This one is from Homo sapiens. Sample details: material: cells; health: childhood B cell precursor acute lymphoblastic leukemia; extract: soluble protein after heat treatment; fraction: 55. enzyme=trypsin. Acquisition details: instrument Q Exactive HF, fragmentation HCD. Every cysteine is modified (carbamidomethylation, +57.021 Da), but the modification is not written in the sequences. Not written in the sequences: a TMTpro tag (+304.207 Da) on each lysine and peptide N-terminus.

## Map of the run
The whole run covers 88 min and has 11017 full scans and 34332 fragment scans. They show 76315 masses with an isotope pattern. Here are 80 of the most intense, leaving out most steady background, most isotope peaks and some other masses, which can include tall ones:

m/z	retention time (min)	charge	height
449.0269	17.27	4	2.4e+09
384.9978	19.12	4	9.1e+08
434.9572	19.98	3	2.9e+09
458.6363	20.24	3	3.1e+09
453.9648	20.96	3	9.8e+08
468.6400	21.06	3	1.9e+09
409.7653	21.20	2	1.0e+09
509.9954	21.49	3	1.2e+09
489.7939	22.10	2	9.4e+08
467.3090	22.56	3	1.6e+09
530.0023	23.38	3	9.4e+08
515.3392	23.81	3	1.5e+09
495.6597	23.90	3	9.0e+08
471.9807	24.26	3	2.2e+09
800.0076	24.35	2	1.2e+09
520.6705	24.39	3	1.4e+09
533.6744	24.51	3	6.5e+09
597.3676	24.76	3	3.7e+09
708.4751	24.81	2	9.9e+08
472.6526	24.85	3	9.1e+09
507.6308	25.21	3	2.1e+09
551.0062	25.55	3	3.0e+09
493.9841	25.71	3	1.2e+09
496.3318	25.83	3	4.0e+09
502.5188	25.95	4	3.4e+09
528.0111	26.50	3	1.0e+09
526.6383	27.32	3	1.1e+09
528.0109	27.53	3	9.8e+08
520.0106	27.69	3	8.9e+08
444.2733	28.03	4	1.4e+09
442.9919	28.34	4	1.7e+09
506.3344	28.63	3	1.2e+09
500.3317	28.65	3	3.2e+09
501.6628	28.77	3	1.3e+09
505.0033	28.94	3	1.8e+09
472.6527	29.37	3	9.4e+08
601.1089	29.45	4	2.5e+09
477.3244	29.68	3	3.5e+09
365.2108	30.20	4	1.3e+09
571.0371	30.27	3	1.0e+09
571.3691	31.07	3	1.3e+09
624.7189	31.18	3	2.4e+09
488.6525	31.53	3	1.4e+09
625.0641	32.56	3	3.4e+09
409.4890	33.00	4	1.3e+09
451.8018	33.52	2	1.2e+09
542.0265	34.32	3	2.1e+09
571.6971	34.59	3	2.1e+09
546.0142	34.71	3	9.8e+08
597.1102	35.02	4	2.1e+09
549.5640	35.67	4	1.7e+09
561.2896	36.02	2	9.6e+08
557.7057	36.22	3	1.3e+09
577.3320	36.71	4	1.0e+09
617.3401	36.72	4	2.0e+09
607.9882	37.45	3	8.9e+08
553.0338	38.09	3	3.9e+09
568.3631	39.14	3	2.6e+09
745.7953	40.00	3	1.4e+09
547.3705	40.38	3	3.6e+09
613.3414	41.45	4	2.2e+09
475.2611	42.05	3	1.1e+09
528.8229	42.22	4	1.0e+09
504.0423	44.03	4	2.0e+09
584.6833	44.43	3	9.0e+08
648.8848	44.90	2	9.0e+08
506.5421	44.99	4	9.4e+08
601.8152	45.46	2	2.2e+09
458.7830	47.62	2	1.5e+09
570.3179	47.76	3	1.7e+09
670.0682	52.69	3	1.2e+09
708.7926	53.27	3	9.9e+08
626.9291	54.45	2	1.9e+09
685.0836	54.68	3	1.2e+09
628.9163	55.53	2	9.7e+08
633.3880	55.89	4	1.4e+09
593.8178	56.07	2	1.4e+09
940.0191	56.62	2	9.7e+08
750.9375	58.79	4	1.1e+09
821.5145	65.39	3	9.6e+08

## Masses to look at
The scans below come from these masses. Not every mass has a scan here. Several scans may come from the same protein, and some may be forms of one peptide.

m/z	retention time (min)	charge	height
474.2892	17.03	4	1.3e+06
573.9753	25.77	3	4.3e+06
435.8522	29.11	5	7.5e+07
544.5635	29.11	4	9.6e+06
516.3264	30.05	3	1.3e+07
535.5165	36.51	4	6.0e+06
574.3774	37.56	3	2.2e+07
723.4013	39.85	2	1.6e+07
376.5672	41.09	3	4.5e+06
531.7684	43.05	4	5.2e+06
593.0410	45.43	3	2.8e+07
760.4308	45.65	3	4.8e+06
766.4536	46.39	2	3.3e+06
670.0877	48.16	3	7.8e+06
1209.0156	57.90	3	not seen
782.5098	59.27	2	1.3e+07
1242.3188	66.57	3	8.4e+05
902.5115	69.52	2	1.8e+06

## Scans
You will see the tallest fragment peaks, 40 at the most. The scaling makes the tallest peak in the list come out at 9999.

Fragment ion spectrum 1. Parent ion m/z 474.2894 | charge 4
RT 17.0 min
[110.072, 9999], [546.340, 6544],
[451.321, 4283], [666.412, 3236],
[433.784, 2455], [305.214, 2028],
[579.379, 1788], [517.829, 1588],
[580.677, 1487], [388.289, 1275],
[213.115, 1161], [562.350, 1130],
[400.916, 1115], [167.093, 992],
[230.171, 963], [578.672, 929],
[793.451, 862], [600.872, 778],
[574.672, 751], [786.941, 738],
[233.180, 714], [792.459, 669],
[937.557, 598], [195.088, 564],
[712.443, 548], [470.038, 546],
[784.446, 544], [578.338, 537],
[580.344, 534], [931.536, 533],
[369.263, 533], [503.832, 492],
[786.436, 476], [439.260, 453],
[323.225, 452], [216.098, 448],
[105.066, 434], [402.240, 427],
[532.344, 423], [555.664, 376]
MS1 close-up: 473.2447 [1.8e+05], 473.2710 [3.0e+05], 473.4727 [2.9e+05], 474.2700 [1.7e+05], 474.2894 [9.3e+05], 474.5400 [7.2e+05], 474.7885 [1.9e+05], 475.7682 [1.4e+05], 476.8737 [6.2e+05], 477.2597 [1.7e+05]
Ions assigned:
110.07: H immonium
167.09: internal GH-CO
195.09: internal GH
216.10: internal SQ
305.21: tag ion
369.26: b1²⁺
402.24: y4²⁺
433.78: b2²⁺
439.26: b7³⁺
451.32: y1
470.04: prec-NH3⁴⁺
517.83: b4²⁺
546.34: b5²⁺
562.35: y2-NH3
579.38: y2
666.41: y3
931.54: y6
Top hit: KEPAGHSQK [0.99]
From: Protein RRP5 homolog (PDCD11, Q14690)

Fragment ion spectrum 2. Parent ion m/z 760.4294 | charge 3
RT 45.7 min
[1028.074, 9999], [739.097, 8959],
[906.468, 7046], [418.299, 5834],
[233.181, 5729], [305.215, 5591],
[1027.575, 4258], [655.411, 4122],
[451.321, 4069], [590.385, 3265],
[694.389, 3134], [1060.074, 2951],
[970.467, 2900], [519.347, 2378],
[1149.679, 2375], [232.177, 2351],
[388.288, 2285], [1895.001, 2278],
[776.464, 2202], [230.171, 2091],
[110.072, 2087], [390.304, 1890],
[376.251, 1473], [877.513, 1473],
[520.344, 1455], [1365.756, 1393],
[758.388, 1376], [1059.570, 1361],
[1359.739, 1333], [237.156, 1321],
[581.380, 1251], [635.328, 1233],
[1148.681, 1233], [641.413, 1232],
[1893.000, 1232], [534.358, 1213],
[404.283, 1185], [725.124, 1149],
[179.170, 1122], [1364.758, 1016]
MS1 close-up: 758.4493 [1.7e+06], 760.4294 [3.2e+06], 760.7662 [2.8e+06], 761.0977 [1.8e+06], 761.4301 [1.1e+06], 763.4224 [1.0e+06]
Ions assigned:
305.22: tag ion
390.30: a1
418.30: b1
451.32: y1
519.35: b2
534.36: y2-CH4SO
590.39: b3
655.41: b6²⁺
694.39: y3-CH4SO
739.10: prec-CH4SO³⁺
758.39: y3
776.46: b4
877.51: b5
906.47: b10-NH3²⁺
970.47: y5
Top hit: LTAWTKPDCM(+15.99)K [0.99]
From: Serpin B9 (SERPINB9, P50453)

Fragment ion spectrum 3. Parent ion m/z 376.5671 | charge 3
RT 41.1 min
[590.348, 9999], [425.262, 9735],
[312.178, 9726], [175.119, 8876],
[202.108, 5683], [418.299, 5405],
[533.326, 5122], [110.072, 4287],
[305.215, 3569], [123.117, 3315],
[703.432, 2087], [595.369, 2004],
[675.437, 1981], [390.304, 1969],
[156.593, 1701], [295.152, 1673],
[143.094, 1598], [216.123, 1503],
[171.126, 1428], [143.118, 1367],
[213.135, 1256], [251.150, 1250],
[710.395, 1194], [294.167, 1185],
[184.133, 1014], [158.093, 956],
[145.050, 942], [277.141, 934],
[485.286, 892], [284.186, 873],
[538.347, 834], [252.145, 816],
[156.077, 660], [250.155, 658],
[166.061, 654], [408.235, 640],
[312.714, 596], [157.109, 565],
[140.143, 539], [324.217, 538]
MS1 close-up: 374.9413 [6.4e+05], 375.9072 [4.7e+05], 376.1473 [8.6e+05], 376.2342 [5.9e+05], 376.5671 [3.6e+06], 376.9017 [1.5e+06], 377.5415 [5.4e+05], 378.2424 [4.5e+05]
Ions assigned:
110.07: H immonium
156.59: y2²⁺
157.11: y1-H2O
158.09: y1-NH3
175.12: y1
213.14: y3²⁺
251.15: internal IH
294.17: y2-H2O
295.15: y2-NH3
305.22: tag ion
312.18: y2
390.30: a1
408.24: y3-NH3
418.30: b1
425.26: y3
533.33: b2
538.35: y4
590.35: b3
595.37: y5
675.44: a4
703.43: b4
710.40: y6
Top hit: LDGLIHR [0.99]
From: Integrator complex subunit 1 (INTS1, Q8N201)

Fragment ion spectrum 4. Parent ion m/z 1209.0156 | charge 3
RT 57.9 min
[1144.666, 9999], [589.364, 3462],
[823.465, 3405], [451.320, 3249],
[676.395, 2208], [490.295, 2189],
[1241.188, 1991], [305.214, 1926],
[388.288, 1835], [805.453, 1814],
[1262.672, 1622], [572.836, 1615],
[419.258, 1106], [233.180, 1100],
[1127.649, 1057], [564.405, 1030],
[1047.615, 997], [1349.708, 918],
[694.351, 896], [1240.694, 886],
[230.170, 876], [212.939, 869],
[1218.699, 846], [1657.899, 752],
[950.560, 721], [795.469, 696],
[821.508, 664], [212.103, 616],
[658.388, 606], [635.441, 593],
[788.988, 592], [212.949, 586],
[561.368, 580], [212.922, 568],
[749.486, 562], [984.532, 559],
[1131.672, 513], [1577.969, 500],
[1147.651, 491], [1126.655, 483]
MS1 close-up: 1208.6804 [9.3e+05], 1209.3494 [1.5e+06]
Ions assigned:
212.10: internal PN
305.21: tag ion
419.26: b1
451.32: y1
490.30: b2
561.37: a3
564.41: y2
572.84: y8²⁺
589.36: b3
635.44: y3
658.39: b4-H2O
676.40: b4
749.49: y4
788.99: y9²⁺
795.47: a5
805.45: b5-H2O
823.47: b5
950.56: y6
1047.62: y7
1126.66: y8-H2O
1127.65: y8-NH3
1144.67: y8
1147.65: b8
1240.69: b18²⁺
1241.19: b18²⁺ M+1
1262.67: b9
1349.71: b10
Top hit: NAVSFPNLDSPNVSSTLKPPSNNAIK at M+1 [0.90]
From: Protein NPAT (NPAT, Q14207)

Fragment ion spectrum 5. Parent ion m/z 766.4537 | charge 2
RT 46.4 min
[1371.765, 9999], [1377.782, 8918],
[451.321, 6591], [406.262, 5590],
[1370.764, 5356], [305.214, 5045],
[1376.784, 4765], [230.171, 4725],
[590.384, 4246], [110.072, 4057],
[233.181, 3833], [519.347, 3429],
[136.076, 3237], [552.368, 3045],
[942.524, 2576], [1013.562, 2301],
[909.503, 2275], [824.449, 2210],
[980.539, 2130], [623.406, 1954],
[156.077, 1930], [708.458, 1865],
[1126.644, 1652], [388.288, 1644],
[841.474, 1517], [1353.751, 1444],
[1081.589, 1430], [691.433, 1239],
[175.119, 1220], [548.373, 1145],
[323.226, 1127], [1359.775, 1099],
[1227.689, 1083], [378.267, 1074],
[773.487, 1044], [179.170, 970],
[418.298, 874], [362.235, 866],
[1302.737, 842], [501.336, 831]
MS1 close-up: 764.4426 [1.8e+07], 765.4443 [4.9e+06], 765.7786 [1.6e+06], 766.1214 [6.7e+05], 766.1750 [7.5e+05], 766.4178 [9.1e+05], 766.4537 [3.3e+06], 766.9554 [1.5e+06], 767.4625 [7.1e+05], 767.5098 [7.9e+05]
Ions assigned:
305.21: tag ion
378.27: a1
406.26: b1
451.32: y1
501.34: b2-H2O
519.35: b2
552.37: y2
590.38: b3
623.41: y3
691.43: b4
824.45: y4-NH3
841.47: y4
909.50: b5
942.52: y5
980.54: b6
1013.56: y6
1081.59: b7
1126.64: y7
Top hit: TLATW(+31.99)ATK [0.90]
From: Importin subunit beta-1 (KPNB1, Q14974)

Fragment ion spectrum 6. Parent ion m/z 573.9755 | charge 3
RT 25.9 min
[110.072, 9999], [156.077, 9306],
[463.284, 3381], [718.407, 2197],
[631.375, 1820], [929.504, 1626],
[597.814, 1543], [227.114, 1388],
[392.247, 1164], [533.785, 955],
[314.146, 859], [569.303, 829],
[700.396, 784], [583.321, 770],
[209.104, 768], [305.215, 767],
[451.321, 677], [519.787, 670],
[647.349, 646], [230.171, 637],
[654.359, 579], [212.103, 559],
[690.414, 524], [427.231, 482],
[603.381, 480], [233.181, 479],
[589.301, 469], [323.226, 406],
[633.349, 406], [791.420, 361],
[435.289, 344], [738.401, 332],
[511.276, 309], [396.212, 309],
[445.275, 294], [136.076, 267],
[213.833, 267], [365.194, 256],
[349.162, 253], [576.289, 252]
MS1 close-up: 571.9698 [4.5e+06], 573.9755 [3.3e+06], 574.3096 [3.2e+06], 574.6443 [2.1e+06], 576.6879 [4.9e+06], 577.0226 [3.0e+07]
Ions assigned:
110.07: H immonium
156.08: y1
209.10: y2-H2O
212.10: internal PN
227.11: y2
305.22: tag ion
314.15: y3
349.16: internal PNH
365.19: internal HAGV
392.25: b1
396.21: y8²⁺
427.23: y4
435.29: a2
445.28: b2-H2O
463.28: b2
533.79: b8²⁺
569.30: b9²⁺
576.29: internal PNHAGV
583.32: y6
589.30: b10-NH3²⁺
597.81: b10²⁺
603.38: a4
631.38: b4
647.35: b11²⁺
654.36: y7
690.41: a5
700.40: b5-H2O
718.41: b5
738.40: b13-H2O²⁺
791.42: y8
929.50: b7
Top hit: SAPASPNHAGVLSAH [0.99]
From: Forkhead box protein K2 (FOXK2, Q01167)

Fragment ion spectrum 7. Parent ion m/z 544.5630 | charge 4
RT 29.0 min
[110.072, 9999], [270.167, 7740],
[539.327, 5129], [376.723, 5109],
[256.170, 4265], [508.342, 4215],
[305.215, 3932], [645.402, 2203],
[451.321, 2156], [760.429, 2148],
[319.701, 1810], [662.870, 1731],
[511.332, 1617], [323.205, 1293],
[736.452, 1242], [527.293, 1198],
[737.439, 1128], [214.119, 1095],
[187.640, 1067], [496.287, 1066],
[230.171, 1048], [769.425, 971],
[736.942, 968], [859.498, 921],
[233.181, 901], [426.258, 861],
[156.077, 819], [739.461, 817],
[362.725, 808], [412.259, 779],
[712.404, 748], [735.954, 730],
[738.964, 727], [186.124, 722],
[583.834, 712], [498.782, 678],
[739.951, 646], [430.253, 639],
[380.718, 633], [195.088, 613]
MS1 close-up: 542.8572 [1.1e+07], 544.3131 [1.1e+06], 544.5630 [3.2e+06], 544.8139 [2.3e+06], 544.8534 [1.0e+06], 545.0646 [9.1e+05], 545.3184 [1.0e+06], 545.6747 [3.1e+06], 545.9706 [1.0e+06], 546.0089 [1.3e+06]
Ions assigned:
110.07: H immonium
186.12: internal VN-CO
195.09: internal GH
214.12: internal VN
270.17: b2²⁺
305.22: tag ion
319.70: b3²⁺
323.21: y3²⁺
376.72: b4²⁺
380.72: y4²⁺
426.26: b5²⁺
430.25: y5²⁺
451.32: y1
496.29: b7-H2O²⁺
498.78: y6²⁺
508.34: y2
511.33: a2
527.29: y7²⁺
539.33: b2
583.83: y8²⁺
645.40: y3
662.87: y10²⁺
712.40: y11²⁺
760.43: y4
769.43: y12²⁺
859.50: y5
Top hit: PHVNVGTIGHVDHGK [0.99]
From: Elongation factor Tu, mitochondrial (TUFM, P49411)

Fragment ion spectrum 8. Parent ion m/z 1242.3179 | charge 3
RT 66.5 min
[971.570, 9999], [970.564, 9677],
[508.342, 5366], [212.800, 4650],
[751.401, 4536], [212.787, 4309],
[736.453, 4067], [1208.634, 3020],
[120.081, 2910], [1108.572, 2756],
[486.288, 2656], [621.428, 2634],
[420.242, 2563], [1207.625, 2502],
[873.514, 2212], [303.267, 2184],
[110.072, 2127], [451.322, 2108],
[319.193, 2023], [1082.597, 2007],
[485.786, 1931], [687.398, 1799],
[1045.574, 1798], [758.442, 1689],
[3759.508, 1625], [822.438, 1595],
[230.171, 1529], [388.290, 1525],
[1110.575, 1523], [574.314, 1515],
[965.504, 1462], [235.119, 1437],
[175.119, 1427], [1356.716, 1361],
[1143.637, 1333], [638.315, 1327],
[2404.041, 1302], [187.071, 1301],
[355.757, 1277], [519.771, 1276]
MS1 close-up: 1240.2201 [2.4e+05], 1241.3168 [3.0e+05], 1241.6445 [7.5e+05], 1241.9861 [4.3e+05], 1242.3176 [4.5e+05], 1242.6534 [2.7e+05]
Ions assigned: none
Top hit: unknown

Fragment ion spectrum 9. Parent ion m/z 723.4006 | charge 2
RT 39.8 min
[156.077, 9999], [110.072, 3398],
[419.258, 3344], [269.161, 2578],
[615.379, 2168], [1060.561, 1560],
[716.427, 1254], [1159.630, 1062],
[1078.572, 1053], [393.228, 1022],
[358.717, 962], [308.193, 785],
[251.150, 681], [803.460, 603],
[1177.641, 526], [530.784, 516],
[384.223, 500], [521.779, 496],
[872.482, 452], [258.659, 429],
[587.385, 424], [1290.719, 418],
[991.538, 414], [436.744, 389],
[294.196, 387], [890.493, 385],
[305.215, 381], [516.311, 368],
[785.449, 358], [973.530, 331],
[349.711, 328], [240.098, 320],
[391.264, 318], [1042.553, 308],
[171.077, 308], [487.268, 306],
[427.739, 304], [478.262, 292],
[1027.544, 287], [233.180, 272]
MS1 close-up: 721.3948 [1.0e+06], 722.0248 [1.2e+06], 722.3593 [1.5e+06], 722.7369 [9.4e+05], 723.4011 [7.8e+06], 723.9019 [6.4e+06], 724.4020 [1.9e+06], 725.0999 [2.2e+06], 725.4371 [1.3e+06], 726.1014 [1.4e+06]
Ions assigned:
110.07: H immonium
156.08: y1
251.15: y2-H2O
269.16: y2
305.22: tag ion
391.26: a1
419.26: b1
516.31: b2
587.39: a3
615.38: b3
716.43: b4
785.45: b5-H2O
803.46: b5
872.48: b6-H2O
890.49: b6
973.53: b7-H2O
991.54: b7
1027.54: y10
1060.56: b8-H2O
1078.57: b8
1159.63: b9-H2O
1177.64: b9
1290.72: b10
Top hit: NPVTSSTSVLH [0.99]
From: Protein NEDD1 (NEDD1, Q8NHV4)

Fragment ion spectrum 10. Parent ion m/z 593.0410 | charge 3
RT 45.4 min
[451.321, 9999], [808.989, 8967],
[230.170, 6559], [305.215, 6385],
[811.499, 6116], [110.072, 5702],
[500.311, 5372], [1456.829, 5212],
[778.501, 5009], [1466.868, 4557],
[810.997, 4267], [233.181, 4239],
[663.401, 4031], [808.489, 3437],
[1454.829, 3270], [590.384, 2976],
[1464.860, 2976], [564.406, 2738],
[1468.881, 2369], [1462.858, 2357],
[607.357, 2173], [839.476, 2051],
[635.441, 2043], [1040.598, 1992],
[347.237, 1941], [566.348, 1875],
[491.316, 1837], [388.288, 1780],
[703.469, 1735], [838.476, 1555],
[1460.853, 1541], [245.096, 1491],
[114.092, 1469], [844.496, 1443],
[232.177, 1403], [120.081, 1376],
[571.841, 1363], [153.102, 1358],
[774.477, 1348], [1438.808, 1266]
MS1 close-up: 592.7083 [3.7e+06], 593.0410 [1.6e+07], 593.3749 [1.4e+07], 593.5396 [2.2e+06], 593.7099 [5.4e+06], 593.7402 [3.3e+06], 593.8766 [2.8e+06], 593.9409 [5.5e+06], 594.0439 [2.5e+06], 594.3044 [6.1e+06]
Ions assigned:
120.08: F immonium
305.22: tag ion
451.32: y1
500.31: b3²⁺
564.41: y2
571.84: b4²⁺
607.36: b5²⁺
635.44: y3
778.50: y4
1040.60: y6
Top hit: KFDE(+14.02)ALK [0.90]
From: ATP-dependent 6-phosphofructokinase, muscle type (PFKM, P08237)

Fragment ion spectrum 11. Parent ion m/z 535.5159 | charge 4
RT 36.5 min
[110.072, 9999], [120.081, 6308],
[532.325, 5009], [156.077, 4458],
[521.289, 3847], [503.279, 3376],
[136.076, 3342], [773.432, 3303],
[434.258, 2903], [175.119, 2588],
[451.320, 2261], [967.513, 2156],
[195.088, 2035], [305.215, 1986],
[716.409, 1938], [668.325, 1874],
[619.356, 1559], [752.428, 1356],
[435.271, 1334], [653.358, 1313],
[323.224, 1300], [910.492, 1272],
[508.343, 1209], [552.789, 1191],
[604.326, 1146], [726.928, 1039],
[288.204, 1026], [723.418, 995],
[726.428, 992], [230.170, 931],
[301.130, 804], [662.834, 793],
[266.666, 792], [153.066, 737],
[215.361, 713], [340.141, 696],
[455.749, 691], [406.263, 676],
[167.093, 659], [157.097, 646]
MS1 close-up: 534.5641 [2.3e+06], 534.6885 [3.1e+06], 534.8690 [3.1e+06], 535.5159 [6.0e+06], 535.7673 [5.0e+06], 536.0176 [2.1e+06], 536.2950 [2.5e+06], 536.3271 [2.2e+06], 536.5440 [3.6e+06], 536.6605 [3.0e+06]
Ions assigned:
110.07: H immonium
120.08: F immonium
136.08: Y immonium
167.09: internal HG-CO
175.12: y1
195.09: internal HG
266.67: y4²⁺
288.20: y2
301.13: internal YH
305.22: tag ion
406.26: a1
434.26: b1
435.27: y3
455.75: y8²⁺
503.28: b2-H2O
521.29: b2
532.33: y4
552.79: y10²⁺
604.33: b3-CH4SO
619.36: y5
662.83: y12²⁺
668.33: b3
716.41: y6
773.43: y7
910.49: y8
967.51: y9
Top hit: ESM(+15.99)FGYHGHGPSPFLR [0.99]
From: DNA polymerase delta catalytic subunit (POLD1, P28340)

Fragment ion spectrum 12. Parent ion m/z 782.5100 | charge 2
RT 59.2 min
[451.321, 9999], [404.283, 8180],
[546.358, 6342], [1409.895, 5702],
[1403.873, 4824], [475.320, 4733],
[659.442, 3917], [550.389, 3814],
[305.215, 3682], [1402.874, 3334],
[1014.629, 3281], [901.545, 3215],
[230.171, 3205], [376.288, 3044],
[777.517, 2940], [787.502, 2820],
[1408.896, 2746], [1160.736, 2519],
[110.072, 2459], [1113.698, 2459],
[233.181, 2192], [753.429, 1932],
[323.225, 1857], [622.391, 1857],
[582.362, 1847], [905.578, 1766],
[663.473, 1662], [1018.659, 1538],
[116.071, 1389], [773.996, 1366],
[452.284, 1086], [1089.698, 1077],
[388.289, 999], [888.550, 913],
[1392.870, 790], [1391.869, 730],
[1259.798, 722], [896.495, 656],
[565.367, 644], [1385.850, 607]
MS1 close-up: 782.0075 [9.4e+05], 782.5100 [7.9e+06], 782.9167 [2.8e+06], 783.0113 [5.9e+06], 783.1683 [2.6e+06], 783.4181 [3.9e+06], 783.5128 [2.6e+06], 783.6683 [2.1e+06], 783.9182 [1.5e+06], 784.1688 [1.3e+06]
Ions assigned:
305.22: tag ion
376.29: a1
404.28: b1
451.32: y1
475.32: b2
546.36: b3
550.39: y2
659.44: b4
663.47: y3
774.00: prec-NH3²⁺
777.52: y4
787.50: b5
888.55: y5-NH3
901.55: b6
905.58: y5
1014.63: b7
1018.66: y6
1089.70: y7
1113.70: b8
1160.74: y8
Top hit: VAALQNLVK [0.99]
From: Importin subunit beta-1 (KPNB1, Q14974)

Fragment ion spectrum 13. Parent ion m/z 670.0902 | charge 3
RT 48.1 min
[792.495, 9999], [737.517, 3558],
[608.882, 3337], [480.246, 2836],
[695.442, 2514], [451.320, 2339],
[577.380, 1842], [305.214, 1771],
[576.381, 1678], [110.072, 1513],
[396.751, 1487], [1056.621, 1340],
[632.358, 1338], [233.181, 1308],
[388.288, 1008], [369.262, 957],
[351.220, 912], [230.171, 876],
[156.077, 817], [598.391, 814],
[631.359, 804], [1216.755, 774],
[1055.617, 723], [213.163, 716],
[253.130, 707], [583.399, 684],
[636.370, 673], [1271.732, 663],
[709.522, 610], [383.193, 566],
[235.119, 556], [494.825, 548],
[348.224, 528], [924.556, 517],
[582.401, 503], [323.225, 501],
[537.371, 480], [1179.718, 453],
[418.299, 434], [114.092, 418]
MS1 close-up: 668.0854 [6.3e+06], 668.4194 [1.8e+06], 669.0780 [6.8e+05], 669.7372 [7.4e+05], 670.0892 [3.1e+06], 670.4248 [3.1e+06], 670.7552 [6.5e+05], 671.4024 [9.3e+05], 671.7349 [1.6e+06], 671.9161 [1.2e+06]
Ions assigned:
305.21: tag ion
348.22: y3²⁺
369.26: b1²⁺
383.19: internal PGLD
396.75: y4²⁺
451.32: y1
480.25: internal PPGLD
494.83: b4²⁺
598.39: y2
608.88: b6²⁺
636.37: y9²⁺
695.44: y3
709.52: a1
737.52: b1
792.50: y4
1216.76: b6
1271.73: y9
Top hit: KPPGLDPPFK [0.90]
From: Ankyrin repeat domain-containing protein 11 (ANKRD11, Q6UB99)

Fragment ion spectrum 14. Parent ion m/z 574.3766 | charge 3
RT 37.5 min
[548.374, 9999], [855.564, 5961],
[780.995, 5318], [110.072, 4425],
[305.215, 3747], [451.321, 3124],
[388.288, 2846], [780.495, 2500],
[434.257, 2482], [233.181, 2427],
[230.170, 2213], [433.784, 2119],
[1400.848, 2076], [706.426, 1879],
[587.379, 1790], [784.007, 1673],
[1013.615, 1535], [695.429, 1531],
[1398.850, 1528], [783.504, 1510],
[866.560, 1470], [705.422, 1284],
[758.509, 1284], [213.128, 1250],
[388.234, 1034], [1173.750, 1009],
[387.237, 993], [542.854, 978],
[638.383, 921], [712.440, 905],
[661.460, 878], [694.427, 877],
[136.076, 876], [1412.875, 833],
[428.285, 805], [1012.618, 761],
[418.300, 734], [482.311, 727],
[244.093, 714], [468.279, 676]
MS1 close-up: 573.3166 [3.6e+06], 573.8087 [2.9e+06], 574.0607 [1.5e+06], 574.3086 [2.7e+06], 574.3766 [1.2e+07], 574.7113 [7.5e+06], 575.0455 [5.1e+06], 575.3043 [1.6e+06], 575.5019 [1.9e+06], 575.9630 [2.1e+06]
Ions assigned:
305.22: tag ion
428.29: y5²⁺
433.78: b2²⁺
434.26: b1
451.32: y1
482.31: b3²⁺
548.37: y2
587.38: b5²⁺
661.46: y3
758.51: y4
855.56: y5
866.56: b2
1173.75: b5
Top hit: EKPPLPK [0.99]
From: Protein NPAT (NPAT, Q14207)

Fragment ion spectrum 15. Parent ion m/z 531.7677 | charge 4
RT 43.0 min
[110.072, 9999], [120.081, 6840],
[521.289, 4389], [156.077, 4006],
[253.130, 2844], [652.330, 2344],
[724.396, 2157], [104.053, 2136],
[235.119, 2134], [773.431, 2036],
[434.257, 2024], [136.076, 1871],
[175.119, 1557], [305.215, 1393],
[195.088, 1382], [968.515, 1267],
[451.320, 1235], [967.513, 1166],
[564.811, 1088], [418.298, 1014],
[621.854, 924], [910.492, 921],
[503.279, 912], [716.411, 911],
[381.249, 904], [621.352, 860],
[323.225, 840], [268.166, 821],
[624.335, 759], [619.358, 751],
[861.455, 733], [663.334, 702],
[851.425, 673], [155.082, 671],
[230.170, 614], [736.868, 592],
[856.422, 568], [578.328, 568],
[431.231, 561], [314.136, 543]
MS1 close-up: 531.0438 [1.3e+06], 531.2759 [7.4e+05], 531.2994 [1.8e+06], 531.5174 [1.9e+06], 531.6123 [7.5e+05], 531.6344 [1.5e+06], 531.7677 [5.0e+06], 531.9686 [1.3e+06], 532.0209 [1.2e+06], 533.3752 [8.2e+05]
Ions assigned:
104.05: M immonium
110.07: H immonium
120.08: F immonium
136.08: Y immonium
155.08: internal GP
175.12: y1
195.09: internal HG
305.22: tag ion
434.26: b1
503.28: b2-H2O
521.29: b2
619.36: y5
624.34: a3
652.33: b3
716.41: y6
773.43: y7
856.42: b5
910.49: y8
967.51: y9
968.52: y9 M+1
Top hit: ESMFGYHGHGPSPFLR at M+1 [0.99]
From: DNA polymerase delta catalytic subunit (POLD1, P28340)

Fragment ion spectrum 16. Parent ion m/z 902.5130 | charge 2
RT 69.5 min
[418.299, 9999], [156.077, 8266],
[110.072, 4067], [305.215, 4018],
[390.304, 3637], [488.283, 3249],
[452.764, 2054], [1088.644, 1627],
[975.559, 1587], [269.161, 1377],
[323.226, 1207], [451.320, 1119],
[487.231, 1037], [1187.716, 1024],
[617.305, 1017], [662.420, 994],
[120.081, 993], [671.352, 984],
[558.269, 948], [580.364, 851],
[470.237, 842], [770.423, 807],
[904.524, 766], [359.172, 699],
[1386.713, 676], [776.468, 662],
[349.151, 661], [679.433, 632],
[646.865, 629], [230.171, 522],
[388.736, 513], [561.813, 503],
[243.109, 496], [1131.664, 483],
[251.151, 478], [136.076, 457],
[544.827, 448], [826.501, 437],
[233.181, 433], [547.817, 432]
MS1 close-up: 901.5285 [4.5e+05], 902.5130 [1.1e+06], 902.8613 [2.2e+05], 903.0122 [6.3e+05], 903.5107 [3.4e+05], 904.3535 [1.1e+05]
Ions assigned:
110.07: H immonium
120.08: F immonium
156.08: y1
243.11: internal NQ
251.15: y2-H2O
269.16: y2
305.22: tag ion
349.15: internal FSN
359.17: internal PFN
390.30: a1
418.30: b1
470.24: y4
487.23: internal PFNQ
558.27: internal PFNQA
617.31: y5
662.42: b3
671.35: internal PFNQAL
776.47: b4
904.52: b5
975.56: b6
1088.64: b7
1187.72: b8
1386.71: y12
Top hit: IPFNQALVFSNLH [0.99]
From: Probable ATP-dependent RNA helicase DDX20 (DDX20, Q9UHI6)

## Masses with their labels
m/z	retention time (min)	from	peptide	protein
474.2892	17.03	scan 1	KEPAGHSQK	PDCD11
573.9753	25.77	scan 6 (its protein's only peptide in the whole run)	SAPASPNHAGVLSAH	FOXK2 (rests on one peptide)
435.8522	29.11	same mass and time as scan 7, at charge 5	PHVNVGTIGHVDHGK	TUFM
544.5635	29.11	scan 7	PHVNVGTIGHVDHGK	TUFM
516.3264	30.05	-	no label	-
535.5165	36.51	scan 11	ESM(+15.99)FGYHGHGPSPFLR	POLD1
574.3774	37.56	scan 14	EKPPLPK	NPAT
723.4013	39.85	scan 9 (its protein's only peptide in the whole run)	NPVTSSTSVLH	NEDD1 (rests on one peptide)
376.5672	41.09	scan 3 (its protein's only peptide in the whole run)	LDGLIHR	INTS1 (rests on one peptide)
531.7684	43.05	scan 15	ESMFGYHGHGPSPFLR at M+1	POLD1
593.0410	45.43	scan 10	KFDE(+14.02)ALK	PFKM
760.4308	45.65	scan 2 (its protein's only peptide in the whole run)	LTAWTKPDCM(+15.99)K	SERPINB9 (rests on one peptide)
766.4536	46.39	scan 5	TLATW(+31.99)ATK	KPNB1
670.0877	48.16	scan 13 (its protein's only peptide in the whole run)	KPPGLDPPFK	ANKRD11 (rests on one peptide)
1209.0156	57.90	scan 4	NAVSFPNLDSPNVSSTLKPPSNNAIK at M+1	NPAT
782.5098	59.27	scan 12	VAALQNLVK	KPNB1
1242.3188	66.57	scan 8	no label	-
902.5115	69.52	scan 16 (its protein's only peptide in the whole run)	IPFNQALVFSNLH	DDX20 (rests on one peptide)

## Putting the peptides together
- Scans 4 and 14: 2 peptides of Protein NPAT (NPAT, Q14207). These scans cover residues 1091-1116 and 1120-1126 of its 1427 residues.
- Scans 5 and 12: 2 peptides of Importin subunit beta-1 (KPNB1, Q14974). These scans cover residues 235-243 and 860-867 of its 876 residues.